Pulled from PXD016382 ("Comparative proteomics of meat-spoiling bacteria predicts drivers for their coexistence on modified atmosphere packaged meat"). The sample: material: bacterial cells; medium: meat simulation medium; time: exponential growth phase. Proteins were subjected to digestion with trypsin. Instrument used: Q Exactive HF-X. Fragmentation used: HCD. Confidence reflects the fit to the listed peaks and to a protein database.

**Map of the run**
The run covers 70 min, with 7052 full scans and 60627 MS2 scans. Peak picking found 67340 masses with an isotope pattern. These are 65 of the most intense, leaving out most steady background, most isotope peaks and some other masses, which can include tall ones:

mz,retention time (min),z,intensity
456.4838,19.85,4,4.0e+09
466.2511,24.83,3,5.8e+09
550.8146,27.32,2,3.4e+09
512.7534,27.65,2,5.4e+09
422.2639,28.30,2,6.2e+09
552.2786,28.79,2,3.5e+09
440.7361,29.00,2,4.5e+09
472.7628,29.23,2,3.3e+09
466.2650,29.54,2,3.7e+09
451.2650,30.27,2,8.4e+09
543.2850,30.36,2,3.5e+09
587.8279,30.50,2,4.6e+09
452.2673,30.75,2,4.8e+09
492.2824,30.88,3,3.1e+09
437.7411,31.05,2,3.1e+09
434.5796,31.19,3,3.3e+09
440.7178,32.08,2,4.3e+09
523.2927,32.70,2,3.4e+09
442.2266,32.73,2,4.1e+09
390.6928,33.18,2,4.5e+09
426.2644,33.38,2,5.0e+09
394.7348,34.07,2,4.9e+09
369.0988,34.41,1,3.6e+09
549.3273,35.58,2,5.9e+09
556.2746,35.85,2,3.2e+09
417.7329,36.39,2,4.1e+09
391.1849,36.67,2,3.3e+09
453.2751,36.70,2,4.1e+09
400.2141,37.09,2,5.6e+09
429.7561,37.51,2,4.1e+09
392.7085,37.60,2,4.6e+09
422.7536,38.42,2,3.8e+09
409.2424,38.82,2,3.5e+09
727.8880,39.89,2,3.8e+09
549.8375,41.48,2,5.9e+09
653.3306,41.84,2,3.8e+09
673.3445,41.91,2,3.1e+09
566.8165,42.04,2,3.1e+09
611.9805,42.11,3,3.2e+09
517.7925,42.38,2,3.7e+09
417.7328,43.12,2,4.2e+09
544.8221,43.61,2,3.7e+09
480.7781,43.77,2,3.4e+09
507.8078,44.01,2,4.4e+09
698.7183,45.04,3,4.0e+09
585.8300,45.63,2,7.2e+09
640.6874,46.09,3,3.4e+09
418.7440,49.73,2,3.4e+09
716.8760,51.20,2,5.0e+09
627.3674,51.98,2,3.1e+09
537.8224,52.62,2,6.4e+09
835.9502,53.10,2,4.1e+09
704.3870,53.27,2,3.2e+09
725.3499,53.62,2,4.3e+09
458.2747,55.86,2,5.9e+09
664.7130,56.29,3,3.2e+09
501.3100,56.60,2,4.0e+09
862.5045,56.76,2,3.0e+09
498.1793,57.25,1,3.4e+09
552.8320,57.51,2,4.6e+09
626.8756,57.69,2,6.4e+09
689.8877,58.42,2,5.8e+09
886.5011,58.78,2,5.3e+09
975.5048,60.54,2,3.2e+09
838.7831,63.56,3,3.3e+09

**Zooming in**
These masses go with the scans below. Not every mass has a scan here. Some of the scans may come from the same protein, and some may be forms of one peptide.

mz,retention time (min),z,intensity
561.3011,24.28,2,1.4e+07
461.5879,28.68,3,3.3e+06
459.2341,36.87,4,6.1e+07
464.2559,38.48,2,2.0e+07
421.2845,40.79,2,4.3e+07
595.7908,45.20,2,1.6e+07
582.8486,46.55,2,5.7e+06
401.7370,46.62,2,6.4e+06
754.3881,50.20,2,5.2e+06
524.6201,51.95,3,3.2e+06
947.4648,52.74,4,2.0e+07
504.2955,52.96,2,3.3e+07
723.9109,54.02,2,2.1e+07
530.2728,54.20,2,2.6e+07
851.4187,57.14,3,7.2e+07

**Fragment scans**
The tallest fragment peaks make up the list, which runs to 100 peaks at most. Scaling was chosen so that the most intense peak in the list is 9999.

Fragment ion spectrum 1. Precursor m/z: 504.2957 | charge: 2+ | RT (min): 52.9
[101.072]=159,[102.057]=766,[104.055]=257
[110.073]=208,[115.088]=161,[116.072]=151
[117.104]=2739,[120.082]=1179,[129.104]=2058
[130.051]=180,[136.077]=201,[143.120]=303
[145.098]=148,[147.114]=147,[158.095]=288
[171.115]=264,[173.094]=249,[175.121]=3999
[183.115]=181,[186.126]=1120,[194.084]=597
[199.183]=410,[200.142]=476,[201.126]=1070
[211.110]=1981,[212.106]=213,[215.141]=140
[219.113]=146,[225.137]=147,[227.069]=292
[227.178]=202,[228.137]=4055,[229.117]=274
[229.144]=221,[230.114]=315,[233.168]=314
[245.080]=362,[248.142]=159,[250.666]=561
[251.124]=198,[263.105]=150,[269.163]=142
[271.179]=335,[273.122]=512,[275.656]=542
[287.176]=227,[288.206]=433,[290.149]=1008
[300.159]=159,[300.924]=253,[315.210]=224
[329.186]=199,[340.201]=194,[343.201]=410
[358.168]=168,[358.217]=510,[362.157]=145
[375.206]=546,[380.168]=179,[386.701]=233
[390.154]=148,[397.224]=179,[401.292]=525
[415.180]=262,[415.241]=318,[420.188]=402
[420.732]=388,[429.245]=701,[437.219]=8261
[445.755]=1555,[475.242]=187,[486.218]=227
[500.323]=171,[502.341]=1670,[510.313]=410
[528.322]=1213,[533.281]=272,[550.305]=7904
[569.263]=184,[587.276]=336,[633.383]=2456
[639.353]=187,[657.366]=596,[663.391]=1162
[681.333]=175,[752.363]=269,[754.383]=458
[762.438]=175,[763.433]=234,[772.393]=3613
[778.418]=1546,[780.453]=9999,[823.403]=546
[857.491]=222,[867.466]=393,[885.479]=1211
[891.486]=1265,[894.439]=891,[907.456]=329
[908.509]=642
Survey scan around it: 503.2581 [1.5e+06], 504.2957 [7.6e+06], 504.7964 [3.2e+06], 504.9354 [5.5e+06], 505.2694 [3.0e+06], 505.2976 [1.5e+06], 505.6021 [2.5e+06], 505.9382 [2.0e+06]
Rank 1: VQFMTIIR
Estimated confidence: 99%
Annotation: 101.07 Imm-Q | 104.06 Imm-M | 120.08 Imm-F | 158.10 y1-NH3 | 175.12 y1 | 200.14 a2 | 211.11 b2-NH3 | 228.14 b2 | 271.18 y2-NH3 | 288.21 y2 | 362.16 int(FMT-H2O) | 375.21 b3 | 380.17 int(FMT) | 401.29 y3 | 445.76 y7-H2O++ | 502.34 y4 | 633.38 y5 | 762.44 y6-H2O | 763.43 y6-NH3 | 780.45 y6 | 891.49 y7-NH3 | 908.51 y7

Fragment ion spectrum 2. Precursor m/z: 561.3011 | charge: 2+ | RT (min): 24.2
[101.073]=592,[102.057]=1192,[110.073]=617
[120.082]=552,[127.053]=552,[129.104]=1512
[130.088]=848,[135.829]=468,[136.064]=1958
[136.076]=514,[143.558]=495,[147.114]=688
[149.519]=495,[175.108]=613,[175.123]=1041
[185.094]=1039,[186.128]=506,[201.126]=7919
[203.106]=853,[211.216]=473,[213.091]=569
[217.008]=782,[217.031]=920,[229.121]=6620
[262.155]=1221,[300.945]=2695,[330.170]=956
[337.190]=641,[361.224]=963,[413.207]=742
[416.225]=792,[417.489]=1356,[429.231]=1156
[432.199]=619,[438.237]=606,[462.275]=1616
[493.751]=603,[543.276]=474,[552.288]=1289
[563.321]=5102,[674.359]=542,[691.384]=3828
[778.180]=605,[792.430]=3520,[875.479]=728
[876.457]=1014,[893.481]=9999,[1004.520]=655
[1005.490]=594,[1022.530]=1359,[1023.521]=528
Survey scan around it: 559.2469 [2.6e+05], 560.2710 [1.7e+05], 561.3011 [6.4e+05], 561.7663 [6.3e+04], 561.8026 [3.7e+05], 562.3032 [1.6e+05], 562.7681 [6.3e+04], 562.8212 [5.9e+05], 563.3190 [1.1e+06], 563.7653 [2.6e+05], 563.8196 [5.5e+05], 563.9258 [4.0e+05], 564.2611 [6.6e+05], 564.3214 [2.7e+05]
Rank 1: VETTQTTVSR
Estimated confidence: 99%
Annotation: 101.07 Imm-Q | 102.06 Imm-E | 175.12 y1 | 185.09 int(TT-H2O) | 201.13 a2 | 203.11 int(TT) | 229.12 b2 | 262.16 y2 | 330.17 b3 | 337.19 y6-H2O++ | 361.22 y3 | 413.21 b4-H2O | 438.24 y8-H2O++ | 462.28 y4 | 563.32 y5 | 674.36 y6-NH3 | 691.38 y6 | 792.43 y7 | 875.48 y8-H2O | 876.46 y8-NH3 | 893.48 y8 | 1004.52 y9-H2O | 1005.49 y9-NH3 | 1022.53 y9

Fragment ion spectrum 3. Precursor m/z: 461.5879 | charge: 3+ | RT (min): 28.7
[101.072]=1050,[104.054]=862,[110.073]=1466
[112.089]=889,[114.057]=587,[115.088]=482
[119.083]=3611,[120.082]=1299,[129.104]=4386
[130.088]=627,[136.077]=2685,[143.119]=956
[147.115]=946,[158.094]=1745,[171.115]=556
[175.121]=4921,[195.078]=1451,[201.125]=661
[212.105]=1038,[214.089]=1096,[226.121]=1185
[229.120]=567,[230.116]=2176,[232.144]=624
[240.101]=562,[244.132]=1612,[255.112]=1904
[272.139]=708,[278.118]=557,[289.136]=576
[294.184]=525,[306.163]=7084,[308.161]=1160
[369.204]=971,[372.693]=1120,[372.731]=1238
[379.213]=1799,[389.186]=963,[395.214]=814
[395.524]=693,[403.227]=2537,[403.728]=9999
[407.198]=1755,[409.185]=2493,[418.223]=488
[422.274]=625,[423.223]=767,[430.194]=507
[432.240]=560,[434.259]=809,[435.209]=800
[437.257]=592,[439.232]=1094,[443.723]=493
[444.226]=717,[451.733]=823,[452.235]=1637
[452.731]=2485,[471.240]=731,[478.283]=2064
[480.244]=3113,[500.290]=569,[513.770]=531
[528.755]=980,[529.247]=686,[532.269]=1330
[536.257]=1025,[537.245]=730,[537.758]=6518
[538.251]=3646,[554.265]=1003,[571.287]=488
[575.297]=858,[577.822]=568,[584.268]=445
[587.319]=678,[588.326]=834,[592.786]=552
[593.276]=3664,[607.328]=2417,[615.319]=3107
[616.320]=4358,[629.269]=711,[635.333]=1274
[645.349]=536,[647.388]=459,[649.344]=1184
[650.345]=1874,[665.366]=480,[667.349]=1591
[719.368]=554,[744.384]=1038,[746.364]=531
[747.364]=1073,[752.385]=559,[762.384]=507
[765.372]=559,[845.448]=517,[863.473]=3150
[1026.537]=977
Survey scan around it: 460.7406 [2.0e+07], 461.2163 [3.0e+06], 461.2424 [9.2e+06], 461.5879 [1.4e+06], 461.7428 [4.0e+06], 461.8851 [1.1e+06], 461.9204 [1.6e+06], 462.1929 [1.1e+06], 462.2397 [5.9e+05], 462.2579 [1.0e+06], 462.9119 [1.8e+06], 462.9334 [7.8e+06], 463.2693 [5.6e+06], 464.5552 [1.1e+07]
Rank 1: IDKYPTQDKFK
Estimated confidence: 90%
Annotation: 101.07 Imm-Q | 120.08 Imm-F | 129.10 y1-H2O | 130.09 y1-NH3 | 136.08 Imm-Y | 147.12 y1 | 201.13 a2 | 229.12 b2 | 294.18 y2 | 422.27 y3 | 432.24 y7++ | 513.77 y8++ | 577.82 y9++ | 635.33 y10++ | 665.37 y5 | 845.45 y7-H2O | 863.47 y7 | 1026.54 y8
Further peaks fit a co-eluting peptide: DRLTEMR, 2+, precursor 460.74. Ions: 175.12 y1 | 272.14 b2 | 306.16 y2 | 435.21 y3 | 536.26 y4 | 615.32 b5 | 649.34 y5

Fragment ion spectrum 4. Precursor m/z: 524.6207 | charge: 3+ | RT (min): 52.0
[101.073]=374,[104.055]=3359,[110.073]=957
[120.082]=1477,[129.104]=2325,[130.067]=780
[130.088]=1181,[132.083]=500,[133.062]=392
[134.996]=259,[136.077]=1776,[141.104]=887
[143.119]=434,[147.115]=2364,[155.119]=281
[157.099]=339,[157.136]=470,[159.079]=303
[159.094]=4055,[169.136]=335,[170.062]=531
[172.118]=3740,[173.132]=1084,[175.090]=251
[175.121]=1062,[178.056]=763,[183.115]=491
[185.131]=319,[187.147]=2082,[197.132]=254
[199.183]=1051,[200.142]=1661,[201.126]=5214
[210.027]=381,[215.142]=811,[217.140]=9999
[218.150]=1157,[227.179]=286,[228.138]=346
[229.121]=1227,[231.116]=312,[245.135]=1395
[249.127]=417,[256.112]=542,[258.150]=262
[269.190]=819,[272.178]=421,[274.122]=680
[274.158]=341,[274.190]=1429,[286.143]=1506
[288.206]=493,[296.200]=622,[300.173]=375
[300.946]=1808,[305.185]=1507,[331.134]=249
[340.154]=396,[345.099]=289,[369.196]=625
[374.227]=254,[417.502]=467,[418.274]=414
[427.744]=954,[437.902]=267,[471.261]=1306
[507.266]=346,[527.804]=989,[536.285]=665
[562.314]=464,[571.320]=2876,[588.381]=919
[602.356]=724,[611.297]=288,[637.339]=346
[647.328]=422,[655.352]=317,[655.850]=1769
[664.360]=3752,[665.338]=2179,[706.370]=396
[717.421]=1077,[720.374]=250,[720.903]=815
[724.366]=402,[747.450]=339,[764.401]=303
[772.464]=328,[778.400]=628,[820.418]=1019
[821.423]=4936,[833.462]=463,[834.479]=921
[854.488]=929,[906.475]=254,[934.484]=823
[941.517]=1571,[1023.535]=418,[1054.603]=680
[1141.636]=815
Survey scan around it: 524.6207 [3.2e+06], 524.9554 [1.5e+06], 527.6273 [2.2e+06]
Rank 1: MLWSLSHEGLISAK
Estimated confidence: 99%
Annotation: 104.06 Imm-M | 110.07 Imm-H | 129.10 y1-H2O | 130.09 y1-NH3 | 147.12 y1 | 159.08 int(SA) | 159.09 Imm-W | 199.18 int(LI-CO) | 200.14 y2-H2O | 201.13 y2-NH3 | 217.14 a2 | 218.15 y2 | 227.18 int(LI) | 245.14 b2 | 256.11 int(WS-H2O) | 272.18 int(LW-CO) | 274.12 int(WS) | 300.17 int(LW) | 305.19 y3 | 418.27 y4 | 427.74 y8++ | 471.26 y9++ | 527.80 y10++ | 562.31 y11-H2O++ | 571.32 y11++ | 588.38 y6 | 655.35 y12-H2O++ | 655.85 y12-NH3++ | 664.36 y12++ | 717.42 y7 | 720.90 y13++ | 854.49 y8 | 941.52 y9 | 1054.60 y10 | 1141.64 y11
Further peaks fit a co-eluting peptide: DLGVEFDVR, 2+, precursor 525.27. Ions: 175.12 y1 | 229.12 b2 | 274.19 y2 | 286.14 b3 | 536.29 y4 | 764.40 y6 | 821.42 y7

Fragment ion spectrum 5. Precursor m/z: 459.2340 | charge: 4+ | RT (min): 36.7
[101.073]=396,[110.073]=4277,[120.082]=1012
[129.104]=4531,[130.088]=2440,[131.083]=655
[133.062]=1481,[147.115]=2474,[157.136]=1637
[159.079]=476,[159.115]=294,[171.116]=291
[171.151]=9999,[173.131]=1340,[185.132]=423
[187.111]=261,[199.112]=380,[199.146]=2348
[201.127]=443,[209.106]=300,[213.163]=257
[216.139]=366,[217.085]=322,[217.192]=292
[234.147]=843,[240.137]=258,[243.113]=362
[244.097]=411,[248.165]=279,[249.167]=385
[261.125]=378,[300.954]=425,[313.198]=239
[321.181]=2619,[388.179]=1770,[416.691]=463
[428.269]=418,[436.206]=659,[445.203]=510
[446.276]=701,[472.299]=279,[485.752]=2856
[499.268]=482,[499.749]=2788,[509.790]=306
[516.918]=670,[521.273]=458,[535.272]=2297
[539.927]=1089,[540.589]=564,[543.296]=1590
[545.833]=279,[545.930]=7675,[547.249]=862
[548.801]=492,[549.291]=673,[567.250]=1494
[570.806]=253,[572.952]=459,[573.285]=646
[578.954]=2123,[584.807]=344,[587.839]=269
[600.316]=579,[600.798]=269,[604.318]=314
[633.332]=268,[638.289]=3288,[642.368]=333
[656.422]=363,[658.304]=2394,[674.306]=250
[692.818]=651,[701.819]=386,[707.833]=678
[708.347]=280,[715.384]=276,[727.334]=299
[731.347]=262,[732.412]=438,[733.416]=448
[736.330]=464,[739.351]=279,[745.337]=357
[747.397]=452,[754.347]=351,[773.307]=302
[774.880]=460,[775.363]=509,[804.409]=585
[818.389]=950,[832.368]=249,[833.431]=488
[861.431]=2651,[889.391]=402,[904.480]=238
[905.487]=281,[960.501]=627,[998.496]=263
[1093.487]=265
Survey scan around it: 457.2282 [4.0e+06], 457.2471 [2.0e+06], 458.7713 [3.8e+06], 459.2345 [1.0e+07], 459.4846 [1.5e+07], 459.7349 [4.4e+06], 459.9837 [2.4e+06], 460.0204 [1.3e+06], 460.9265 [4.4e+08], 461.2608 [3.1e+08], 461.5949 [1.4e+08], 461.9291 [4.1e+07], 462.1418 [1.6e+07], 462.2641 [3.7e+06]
Rank 1: not identified

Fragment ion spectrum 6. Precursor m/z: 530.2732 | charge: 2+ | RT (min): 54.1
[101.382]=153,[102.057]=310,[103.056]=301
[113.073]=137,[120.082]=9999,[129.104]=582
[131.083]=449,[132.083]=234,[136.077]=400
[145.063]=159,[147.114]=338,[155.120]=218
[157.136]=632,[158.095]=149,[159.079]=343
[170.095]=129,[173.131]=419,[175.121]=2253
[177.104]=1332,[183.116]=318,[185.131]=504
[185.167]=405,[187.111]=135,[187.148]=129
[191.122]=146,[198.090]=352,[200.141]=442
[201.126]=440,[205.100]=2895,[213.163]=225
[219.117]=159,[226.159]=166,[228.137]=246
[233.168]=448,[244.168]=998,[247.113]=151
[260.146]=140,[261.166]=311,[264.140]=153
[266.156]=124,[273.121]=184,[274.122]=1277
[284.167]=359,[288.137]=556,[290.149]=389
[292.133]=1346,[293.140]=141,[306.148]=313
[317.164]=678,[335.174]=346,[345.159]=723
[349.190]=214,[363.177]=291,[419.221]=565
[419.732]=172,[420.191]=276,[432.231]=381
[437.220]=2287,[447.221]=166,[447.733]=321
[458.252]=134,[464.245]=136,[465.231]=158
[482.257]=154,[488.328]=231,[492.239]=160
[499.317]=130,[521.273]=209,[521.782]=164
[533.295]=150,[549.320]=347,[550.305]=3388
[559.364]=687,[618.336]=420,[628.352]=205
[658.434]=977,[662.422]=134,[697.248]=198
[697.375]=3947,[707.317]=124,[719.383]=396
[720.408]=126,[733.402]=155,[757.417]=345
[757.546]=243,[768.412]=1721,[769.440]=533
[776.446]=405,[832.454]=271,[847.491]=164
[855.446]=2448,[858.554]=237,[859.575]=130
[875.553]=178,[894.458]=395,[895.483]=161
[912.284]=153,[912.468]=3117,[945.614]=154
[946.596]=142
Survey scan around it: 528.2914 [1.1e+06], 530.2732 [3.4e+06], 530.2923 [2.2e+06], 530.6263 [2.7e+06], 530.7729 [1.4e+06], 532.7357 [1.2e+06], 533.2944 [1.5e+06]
Rank 1: FGSAFLFDR
Estimated confidence: 99%
Annotation: 120.08 Imm-F | 131.08 int(SA-CO) | 145.06 int(GS) | 158.10 y1-NH3 | 159.08 int(SA) | 175.12 y1 | 177.10 a2 | 191.12 int(AF-CO) | 205.10 b2 | 219.12 int(AF) | 264.14 a3 | 273.12 y2-NH3 | 274.12 b3-H2O | 288.14 int(SAF-H2O) | 290.15 y2 | 292.13 b3 | 306.15 int(SAF) | 345.16 b4-H2O | 349.19 y5++ | 419.22 y7-H2O++ | 420.19 y3-NH3 | 437.22 y3 | 447.73 y8-H2O++ | 550.31 y4 | 697.38 y5 | 768.41 y6 | 855.45 y7 | 894.46 y8-H2O | 912.47 y8
Further peaks fit a co-eluting peptide: KWAIEELTSVGMPK, 3+, precursor 530.29. Ions: 147.11 y1 | 244.17 y2 | 432.23 y4 | 618.34 y6 | 628.35 b5 | 719.38 y7

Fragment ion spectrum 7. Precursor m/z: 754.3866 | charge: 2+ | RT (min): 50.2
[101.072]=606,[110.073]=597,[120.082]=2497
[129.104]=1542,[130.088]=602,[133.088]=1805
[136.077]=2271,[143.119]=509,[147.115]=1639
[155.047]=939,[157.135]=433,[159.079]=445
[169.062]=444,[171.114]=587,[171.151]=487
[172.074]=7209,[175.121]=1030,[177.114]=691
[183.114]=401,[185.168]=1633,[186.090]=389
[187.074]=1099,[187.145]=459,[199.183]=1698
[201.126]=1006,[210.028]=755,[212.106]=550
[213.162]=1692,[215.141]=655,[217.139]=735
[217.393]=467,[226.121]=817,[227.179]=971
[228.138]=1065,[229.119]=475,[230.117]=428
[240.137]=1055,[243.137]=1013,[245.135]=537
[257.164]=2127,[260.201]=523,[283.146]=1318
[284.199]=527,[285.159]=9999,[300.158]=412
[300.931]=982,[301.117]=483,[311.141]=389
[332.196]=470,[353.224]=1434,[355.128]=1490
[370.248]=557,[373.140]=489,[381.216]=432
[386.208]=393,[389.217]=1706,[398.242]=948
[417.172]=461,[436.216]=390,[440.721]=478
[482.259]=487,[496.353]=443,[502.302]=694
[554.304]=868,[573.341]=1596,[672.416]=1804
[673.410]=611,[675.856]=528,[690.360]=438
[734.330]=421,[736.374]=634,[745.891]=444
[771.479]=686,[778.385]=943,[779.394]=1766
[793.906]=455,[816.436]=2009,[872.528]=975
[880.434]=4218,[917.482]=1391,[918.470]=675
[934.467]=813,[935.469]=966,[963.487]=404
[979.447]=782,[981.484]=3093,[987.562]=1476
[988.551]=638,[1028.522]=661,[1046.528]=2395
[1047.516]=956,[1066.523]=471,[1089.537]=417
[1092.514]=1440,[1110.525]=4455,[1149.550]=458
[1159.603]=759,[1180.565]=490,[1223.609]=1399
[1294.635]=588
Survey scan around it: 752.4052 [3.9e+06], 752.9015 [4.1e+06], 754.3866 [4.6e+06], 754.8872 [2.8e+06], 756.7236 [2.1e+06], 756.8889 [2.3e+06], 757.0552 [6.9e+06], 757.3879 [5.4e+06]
Rank 1: GNLIETPNDM[Oxidation]FLK
Estimated confidence: 99%
Annotation: 120.08 Imm-F | 129.10 y1-H2O | 130.09 y1-NH3 | 147.12 y1 | 155.05 b2-NH3 | 172.07 b2 | 257.16 a3 | 260.20 y2 | 285.16 b3 | 370.25 a4 | 381.22 b4-NH3 | 398.24 b4 | 440.72 y7++ | 554.30 y4 | 734.33 int(PNDM[Oxidation]FL) | 816.44 y7-CH4SO | 880.43 y7 | 917.48 y8-CH4SO | 981.48 y8 | 1046.53 y9-CH4SO | 1092.51 y9-H2O | 1110.53 y9 | 1223.61 y10

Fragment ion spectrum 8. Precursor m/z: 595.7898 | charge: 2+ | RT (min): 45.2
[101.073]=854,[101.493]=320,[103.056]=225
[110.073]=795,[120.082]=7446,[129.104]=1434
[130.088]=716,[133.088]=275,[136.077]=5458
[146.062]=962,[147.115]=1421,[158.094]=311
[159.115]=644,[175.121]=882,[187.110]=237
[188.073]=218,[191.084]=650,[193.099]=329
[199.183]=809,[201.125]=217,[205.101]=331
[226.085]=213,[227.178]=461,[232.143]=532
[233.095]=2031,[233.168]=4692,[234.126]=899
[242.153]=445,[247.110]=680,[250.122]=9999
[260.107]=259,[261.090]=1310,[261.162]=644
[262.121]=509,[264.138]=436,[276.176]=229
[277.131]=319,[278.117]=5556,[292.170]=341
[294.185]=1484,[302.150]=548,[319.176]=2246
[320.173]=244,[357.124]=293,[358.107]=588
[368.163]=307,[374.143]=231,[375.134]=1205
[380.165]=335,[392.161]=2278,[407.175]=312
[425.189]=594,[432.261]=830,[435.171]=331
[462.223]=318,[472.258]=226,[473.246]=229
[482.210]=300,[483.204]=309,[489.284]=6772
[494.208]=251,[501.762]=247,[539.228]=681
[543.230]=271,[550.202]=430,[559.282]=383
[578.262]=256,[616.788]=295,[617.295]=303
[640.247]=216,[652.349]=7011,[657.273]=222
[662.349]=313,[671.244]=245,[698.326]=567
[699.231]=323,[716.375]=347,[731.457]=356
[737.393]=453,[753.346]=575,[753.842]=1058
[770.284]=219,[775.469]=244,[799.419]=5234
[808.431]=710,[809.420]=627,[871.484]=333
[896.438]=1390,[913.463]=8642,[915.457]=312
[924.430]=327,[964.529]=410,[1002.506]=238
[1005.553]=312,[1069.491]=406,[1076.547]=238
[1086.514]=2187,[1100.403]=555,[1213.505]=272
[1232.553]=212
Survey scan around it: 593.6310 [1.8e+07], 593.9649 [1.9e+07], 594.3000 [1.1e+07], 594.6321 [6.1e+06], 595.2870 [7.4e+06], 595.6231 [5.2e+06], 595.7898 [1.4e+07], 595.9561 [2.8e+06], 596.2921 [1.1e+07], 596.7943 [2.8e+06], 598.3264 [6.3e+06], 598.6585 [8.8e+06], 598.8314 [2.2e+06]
Rank 1: NYNFYGISGR
Estimated confidence: 99%
Annotation: 120.08 Imm-F | 136.08 Imm-Y | 158.09 y1-NH3 | 175.12 y1 | 201.13 int(IS) | 232.14 y2 | 234.13 int(NF-CO) | 250.12 a2 | 260.11 b2-H2O | 261.09 b2-NH3 | 262.12 int(NF) | 278.12 b2 | 302.15 y3-NH3 | 319.18 y3 | 368.16 int(FYG) | 375.13 b3-NH3 | 392.16 b3 | 425.19 int(YNF) | 432.26 y4 | 472.26 y5-NH3 | 482.21 int(NFYG) | 489.28 y5 | 539.23 b4 | 652.35 y6 | 799.42 y7 | 896.44 y8-NH3 | 913.46 y8

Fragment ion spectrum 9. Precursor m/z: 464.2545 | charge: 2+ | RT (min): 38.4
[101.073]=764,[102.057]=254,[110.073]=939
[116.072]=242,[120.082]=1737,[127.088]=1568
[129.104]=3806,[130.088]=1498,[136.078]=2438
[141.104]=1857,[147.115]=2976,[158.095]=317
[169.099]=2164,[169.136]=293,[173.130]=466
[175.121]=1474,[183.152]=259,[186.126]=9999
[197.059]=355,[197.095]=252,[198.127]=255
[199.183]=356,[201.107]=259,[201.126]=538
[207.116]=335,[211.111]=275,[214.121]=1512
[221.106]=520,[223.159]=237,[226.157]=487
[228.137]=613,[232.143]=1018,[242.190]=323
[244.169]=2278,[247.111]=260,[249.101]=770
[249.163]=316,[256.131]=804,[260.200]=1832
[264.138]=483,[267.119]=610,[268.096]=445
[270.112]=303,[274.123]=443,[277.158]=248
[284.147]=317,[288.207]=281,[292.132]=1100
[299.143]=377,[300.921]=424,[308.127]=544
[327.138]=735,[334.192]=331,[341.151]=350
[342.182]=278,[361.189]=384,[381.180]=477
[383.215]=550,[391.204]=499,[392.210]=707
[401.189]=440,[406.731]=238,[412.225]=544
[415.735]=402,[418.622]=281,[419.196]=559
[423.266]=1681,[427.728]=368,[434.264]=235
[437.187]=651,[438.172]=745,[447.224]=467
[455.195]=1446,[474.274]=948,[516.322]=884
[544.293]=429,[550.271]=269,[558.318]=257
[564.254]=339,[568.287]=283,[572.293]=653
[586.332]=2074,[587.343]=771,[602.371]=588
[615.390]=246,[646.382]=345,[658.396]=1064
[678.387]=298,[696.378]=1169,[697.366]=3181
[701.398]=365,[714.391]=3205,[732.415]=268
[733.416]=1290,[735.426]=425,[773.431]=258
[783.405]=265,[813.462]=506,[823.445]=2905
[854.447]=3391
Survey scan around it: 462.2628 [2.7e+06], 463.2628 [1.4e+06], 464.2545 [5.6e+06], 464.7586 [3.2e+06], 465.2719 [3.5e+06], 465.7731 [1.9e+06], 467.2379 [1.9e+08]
Rank 1: NVQYYLK
Estimated confidence: 99%
Annotation: 101.07 Imm-Q | 129.10 y1-H2O | 130.09 y1-NH3 | 136.08 Imm-Y | 147.12 y1 | 186.13 a2 | 197.10 b2-NH3 | 214.12 b2 | 242.19 y2-H2O | 260.20 y2 | 342.18 b3 | 391.20 int(VQY) | 423.27 y3 | 455.20 int(QYY) | 568.29 int(QYYL) | 586.33 y4 | 697.37 y5-NH3 | 714.39 y5 | 813.46 y6

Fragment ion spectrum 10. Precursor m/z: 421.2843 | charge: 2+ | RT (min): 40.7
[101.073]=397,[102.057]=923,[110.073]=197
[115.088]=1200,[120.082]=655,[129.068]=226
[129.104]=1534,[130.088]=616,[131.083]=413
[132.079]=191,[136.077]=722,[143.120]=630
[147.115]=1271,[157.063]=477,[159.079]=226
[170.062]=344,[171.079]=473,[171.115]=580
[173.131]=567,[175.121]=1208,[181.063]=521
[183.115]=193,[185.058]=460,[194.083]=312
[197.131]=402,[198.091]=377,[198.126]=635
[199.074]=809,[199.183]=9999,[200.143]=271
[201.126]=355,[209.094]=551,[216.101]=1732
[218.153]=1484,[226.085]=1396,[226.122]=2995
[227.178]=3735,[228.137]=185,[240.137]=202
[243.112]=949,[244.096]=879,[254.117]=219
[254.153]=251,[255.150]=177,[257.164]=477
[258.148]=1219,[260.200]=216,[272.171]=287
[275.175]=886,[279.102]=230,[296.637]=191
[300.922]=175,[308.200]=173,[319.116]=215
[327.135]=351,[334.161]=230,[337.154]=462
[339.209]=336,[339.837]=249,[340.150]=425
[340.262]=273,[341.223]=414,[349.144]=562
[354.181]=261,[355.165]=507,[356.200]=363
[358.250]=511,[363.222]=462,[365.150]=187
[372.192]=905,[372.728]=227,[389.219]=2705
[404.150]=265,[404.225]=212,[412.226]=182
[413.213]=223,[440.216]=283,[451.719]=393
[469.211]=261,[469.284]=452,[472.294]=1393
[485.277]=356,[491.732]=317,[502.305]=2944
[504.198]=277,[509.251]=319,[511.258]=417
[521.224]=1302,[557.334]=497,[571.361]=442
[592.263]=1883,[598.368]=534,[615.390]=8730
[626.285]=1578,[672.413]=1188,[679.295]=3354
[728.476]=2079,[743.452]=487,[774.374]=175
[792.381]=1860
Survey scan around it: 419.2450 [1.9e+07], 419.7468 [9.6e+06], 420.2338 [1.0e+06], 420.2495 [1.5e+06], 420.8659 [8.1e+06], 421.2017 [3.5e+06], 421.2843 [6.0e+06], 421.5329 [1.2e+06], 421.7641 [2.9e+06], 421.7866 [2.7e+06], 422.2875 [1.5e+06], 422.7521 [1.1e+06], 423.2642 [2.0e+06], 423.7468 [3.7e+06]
Rank 1: IIILNQK
Estimated confidence: 99%
Annotation: 101.07 Imm-Q | 129.10 y1-H2O | 130.09 y1-NH3 | 147.12 y1 | 199.18 a2 | 200.14 int(LN-CO) | 227.18 b2 | 228.14 int(LN) | 243.11 int(NQ) | 257.16 y2-H2O | 258.15 y2-NH3 | 275.18 y2 | 308.20 y5++ | 340.26 b3 | 341.22 int(ILN) | 356.20 int(LNQ) | 372.19 y3-NH3 | 389.22 y3 | 469.28 int(ILNQ) | 485.28 y4-NH3 | 502.31 y4 | 598.37 y5-NH3 | 615.39 y5 | 728.48 y6

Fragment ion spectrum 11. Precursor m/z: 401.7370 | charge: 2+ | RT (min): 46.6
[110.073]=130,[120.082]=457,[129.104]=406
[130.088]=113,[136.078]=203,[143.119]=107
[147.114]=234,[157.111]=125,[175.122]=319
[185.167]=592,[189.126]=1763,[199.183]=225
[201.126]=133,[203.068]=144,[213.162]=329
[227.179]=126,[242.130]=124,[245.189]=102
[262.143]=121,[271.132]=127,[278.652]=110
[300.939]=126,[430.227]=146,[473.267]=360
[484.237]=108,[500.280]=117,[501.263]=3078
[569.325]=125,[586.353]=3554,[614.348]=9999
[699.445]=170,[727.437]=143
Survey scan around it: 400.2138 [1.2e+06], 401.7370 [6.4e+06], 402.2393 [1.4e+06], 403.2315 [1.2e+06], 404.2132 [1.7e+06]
Rank 1: RWSALIG
Estimated confidence: 95%
Annotation: 189.13 y2 | 199.18 int(LI-CO) | 227.18 int(LI) | 242.13 b4-H2O++ | 430.23 b3 | 473.27 a4 | 484.24 b4-NH3 | 501.26 b4 | 586.35 a5 | 614.35 b5 | 727.44 b6

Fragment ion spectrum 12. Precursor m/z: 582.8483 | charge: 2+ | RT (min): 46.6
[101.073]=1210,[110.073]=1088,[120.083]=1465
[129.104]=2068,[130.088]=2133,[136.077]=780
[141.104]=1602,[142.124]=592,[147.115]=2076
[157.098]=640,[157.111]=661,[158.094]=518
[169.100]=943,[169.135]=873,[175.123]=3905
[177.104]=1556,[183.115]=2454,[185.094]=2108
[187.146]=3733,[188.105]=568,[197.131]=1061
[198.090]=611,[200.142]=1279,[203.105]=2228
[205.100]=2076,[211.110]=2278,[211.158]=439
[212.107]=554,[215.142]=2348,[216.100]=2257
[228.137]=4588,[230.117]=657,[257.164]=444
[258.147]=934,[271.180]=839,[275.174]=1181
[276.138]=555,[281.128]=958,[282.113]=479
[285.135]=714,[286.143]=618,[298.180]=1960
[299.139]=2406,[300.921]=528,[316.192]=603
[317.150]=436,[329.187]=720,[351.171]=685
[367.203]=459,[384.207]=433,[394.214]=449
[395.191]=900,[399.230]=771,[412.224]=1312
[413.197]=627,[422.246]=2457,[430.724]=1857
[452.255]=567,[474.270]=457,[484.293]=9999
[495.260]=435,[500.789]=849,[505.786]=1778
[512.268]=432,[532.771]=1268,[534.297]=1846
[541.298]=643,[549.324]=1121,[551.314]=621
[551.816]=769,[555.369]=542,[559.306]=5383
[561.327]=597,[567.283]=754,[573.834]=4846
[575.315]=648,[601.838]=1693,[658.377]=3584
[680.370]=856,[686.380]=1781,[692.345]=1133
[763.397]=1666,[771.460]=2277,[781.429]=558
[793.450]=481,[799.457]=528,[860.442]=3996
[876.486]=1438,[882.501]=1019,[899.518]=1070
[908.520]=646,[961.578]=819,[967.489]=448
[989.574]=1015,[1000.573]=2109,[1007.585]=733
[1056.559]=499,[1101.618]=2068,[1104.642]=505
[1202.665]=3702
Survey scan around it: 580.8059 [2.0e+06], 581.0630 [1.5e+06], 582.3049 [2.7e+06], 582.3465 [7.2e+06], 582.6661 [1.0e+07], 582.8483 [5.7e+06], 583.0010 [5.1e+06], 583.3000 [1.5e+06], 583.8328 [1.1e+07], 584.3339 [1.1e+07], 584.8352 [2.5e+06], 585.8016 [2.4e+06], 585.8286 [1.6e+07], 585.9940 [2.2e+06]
Rank 1: RVQFMTIIR isolated at M+1
Estimated confidence: 85%
Annotation: 101.07 Imm-Q | 120.08 Imm-F | 157.11 y1-H2O | 158.09 y1-NH3 | 175.12 y1 | 271.18 y2-NH3 | 573.83 prec-NH3++ | 763.40 b6 | 876.49 b7 | 908.52 y7 | 961.58 a8 | 989.57 b8 | 1007.59 y8

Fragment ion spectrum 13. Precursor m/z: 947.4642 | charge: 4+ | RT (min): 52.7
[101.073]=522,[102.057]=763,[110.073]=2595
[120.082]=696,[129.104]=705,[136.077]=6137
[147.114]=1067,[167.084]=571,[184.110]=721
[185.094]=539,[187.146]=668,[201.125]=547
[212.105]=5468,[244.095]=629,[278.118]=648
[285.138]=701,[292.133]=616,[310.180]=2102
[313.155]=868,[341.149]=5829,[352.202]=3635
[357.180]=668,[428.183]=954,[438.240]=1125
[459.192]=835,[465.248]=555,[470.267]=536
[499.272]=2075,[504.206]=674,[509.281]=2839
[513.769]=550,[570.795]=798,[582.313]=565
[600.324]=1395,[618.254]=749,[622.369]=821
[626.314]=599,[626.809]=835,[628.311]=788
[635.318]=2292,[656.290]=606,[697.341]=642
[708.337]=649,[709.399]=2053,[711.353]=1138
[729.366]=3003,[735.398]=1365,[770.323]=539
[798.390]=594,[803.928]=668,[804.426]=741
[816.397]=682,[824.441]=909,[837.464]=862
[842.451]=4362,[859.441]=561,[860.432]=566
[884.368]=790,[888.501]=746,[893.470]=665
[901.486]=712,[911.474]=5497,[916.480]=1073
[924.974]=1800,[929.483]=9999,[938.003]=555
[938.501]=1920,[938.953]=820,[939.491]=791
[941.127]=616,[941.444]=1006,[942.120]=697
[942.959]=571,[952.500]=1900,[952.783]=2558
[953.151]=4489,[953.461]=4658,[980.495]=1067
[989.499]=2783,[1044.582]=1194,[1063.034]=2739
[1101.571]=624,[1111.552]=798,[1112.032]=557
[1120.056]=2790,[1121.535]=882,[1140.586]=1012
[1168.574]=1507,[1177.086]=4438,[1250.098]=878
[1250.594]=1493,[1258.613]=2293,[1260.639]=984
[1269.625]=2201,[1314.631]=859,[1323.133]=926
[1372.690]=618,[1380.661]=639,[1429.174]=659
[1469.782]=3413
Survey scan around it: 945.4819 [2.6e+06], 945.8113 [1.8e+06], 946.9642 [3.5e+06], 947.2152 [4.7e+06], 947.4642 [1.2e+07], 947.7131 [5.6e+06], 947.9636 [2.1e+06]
Rank 1: TLHFTELSPNEYNNFENQHPLGTYTQSIAQYK isolated at M+2
Estimated confidence: 98%
Annotation: 101.07 Imm-Q | 102.06 Imm-E | 110.07 Imm-H | 120.08 Imm-F | 129.10 y1-H2O | 136.08 Imm-Y | 147.11 y1 | 167.08 int(SP-H2O) | 184.11 int(PN-CO) | 185.09 int(SP) | 187.15 a2 | 201.13 int(LS) | 212.11 int(PN) | 244.10 int(NE) | 278.12 int(YN) | 285.14 int(HF) | 292.13 int(QY) | 310.18 y2 | 341.15 int(PNE) | 352.20 b3 | 428.18 int(SPNE) | 438.24 y3 | 465.25 b8++ | 499.27 b4 | 509.28 y4 | 513.77 b9++ | 570.80 b10++ | 582.31 b5-H2O | 600.32 b5 | 622.37 y5 | 626.31 b11-H2O++ | 626.81 b11-NH3++ | 635.32 b11++ | 708.34 b12-NH3++ | 709.40 y6 | 711.35 b6-H2O | 729.37 b6 | 735.40 y13++ | 803.93 y14++ | 804.43 y14++ iso1 | 824.44 b7-H2O | 837.46 y7 | 842.45 b7 | 859.44 y15-NH3++ | 901.49 a8 | 911.47 b8-H2O | 924.97 y16++ | 929.48 b8 | 938.50 y8 | 952.78 y24+++ | 980.50 y17-H2O++ | 989.50 y17++ | 1063.03 y18++ | 1101.57 y9 | 1111.55 y19-NH3++ | 1120.06 y19++ | 1140.59 b10 | 1168.57 y20-NH3++ | 1177.09 y20++ | 1250.10 y21-NH3++ | 1250.59 y21-NH3++ iso1 | 1258.61 y21++ | 1269.63 b11 | 1314.63 y22-NH3++ | 1323.13 y22++ | 1469.78 y13

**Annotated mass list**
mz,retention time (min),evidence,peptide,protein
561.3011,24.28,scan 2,VETTQTTVSR,argR
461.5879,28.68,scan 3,IDKYPTQDKFK,a variant or close relative of Aminoacyltransferase FemA (A0AB35FYM6)
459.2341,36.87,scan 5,not assigned,-
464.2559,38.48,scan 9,NVQYYLK,Aminoacyltransferase FemA (A0AB35FYM6)
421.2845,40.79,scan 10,IIILNQK,Aminoacyltransferase FemA (A0AB35FYM6)
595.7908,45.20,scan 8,NYNFYGISGR,Aminoacyltransferase FemA (A0AB35FYM6)
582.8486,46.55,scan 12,RVQFMTIIR isolated at M+1,argR
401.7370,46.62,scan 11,RWSALIG,argR
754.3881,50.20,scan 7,GNLIETPNDM[Oxidation]FLK,Aminoacyltransferase FemA (A0AB35FYM6)
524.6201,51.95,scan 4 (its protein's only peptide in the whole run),MLWSLSHEGLISAK,Amino acid permease (A0AB35FYD8) (rests on one peptide)
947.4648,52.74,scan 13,TLHFTELSPNEYNNFENQHPLGTYTQSIAQYK isolated at M+2,Aminoacyltransferase FemA (A0AB35FYM6)
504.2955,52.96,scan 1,VQFMTIIR,argR
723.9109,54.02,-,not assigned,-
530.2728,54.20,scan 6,FGSAFLFDR,Aminoacyltransferase FemA (A0AB35FYM6)
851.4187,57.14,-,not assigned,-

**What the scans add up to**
- Scans 1, 2, 11 and 12: 4 peptides of Arginine repressor (argR, A0ABS7V3V0). These scans cover residues 35-44, 95-103 and 150-156 of its 156 residues.
- Scans 3, 6, 7, 8, 9, 10 and 13: 7 peptides of Aminoacyltransferase FemA (KII88_02760, A0AB35FYM6) or of its close relatives.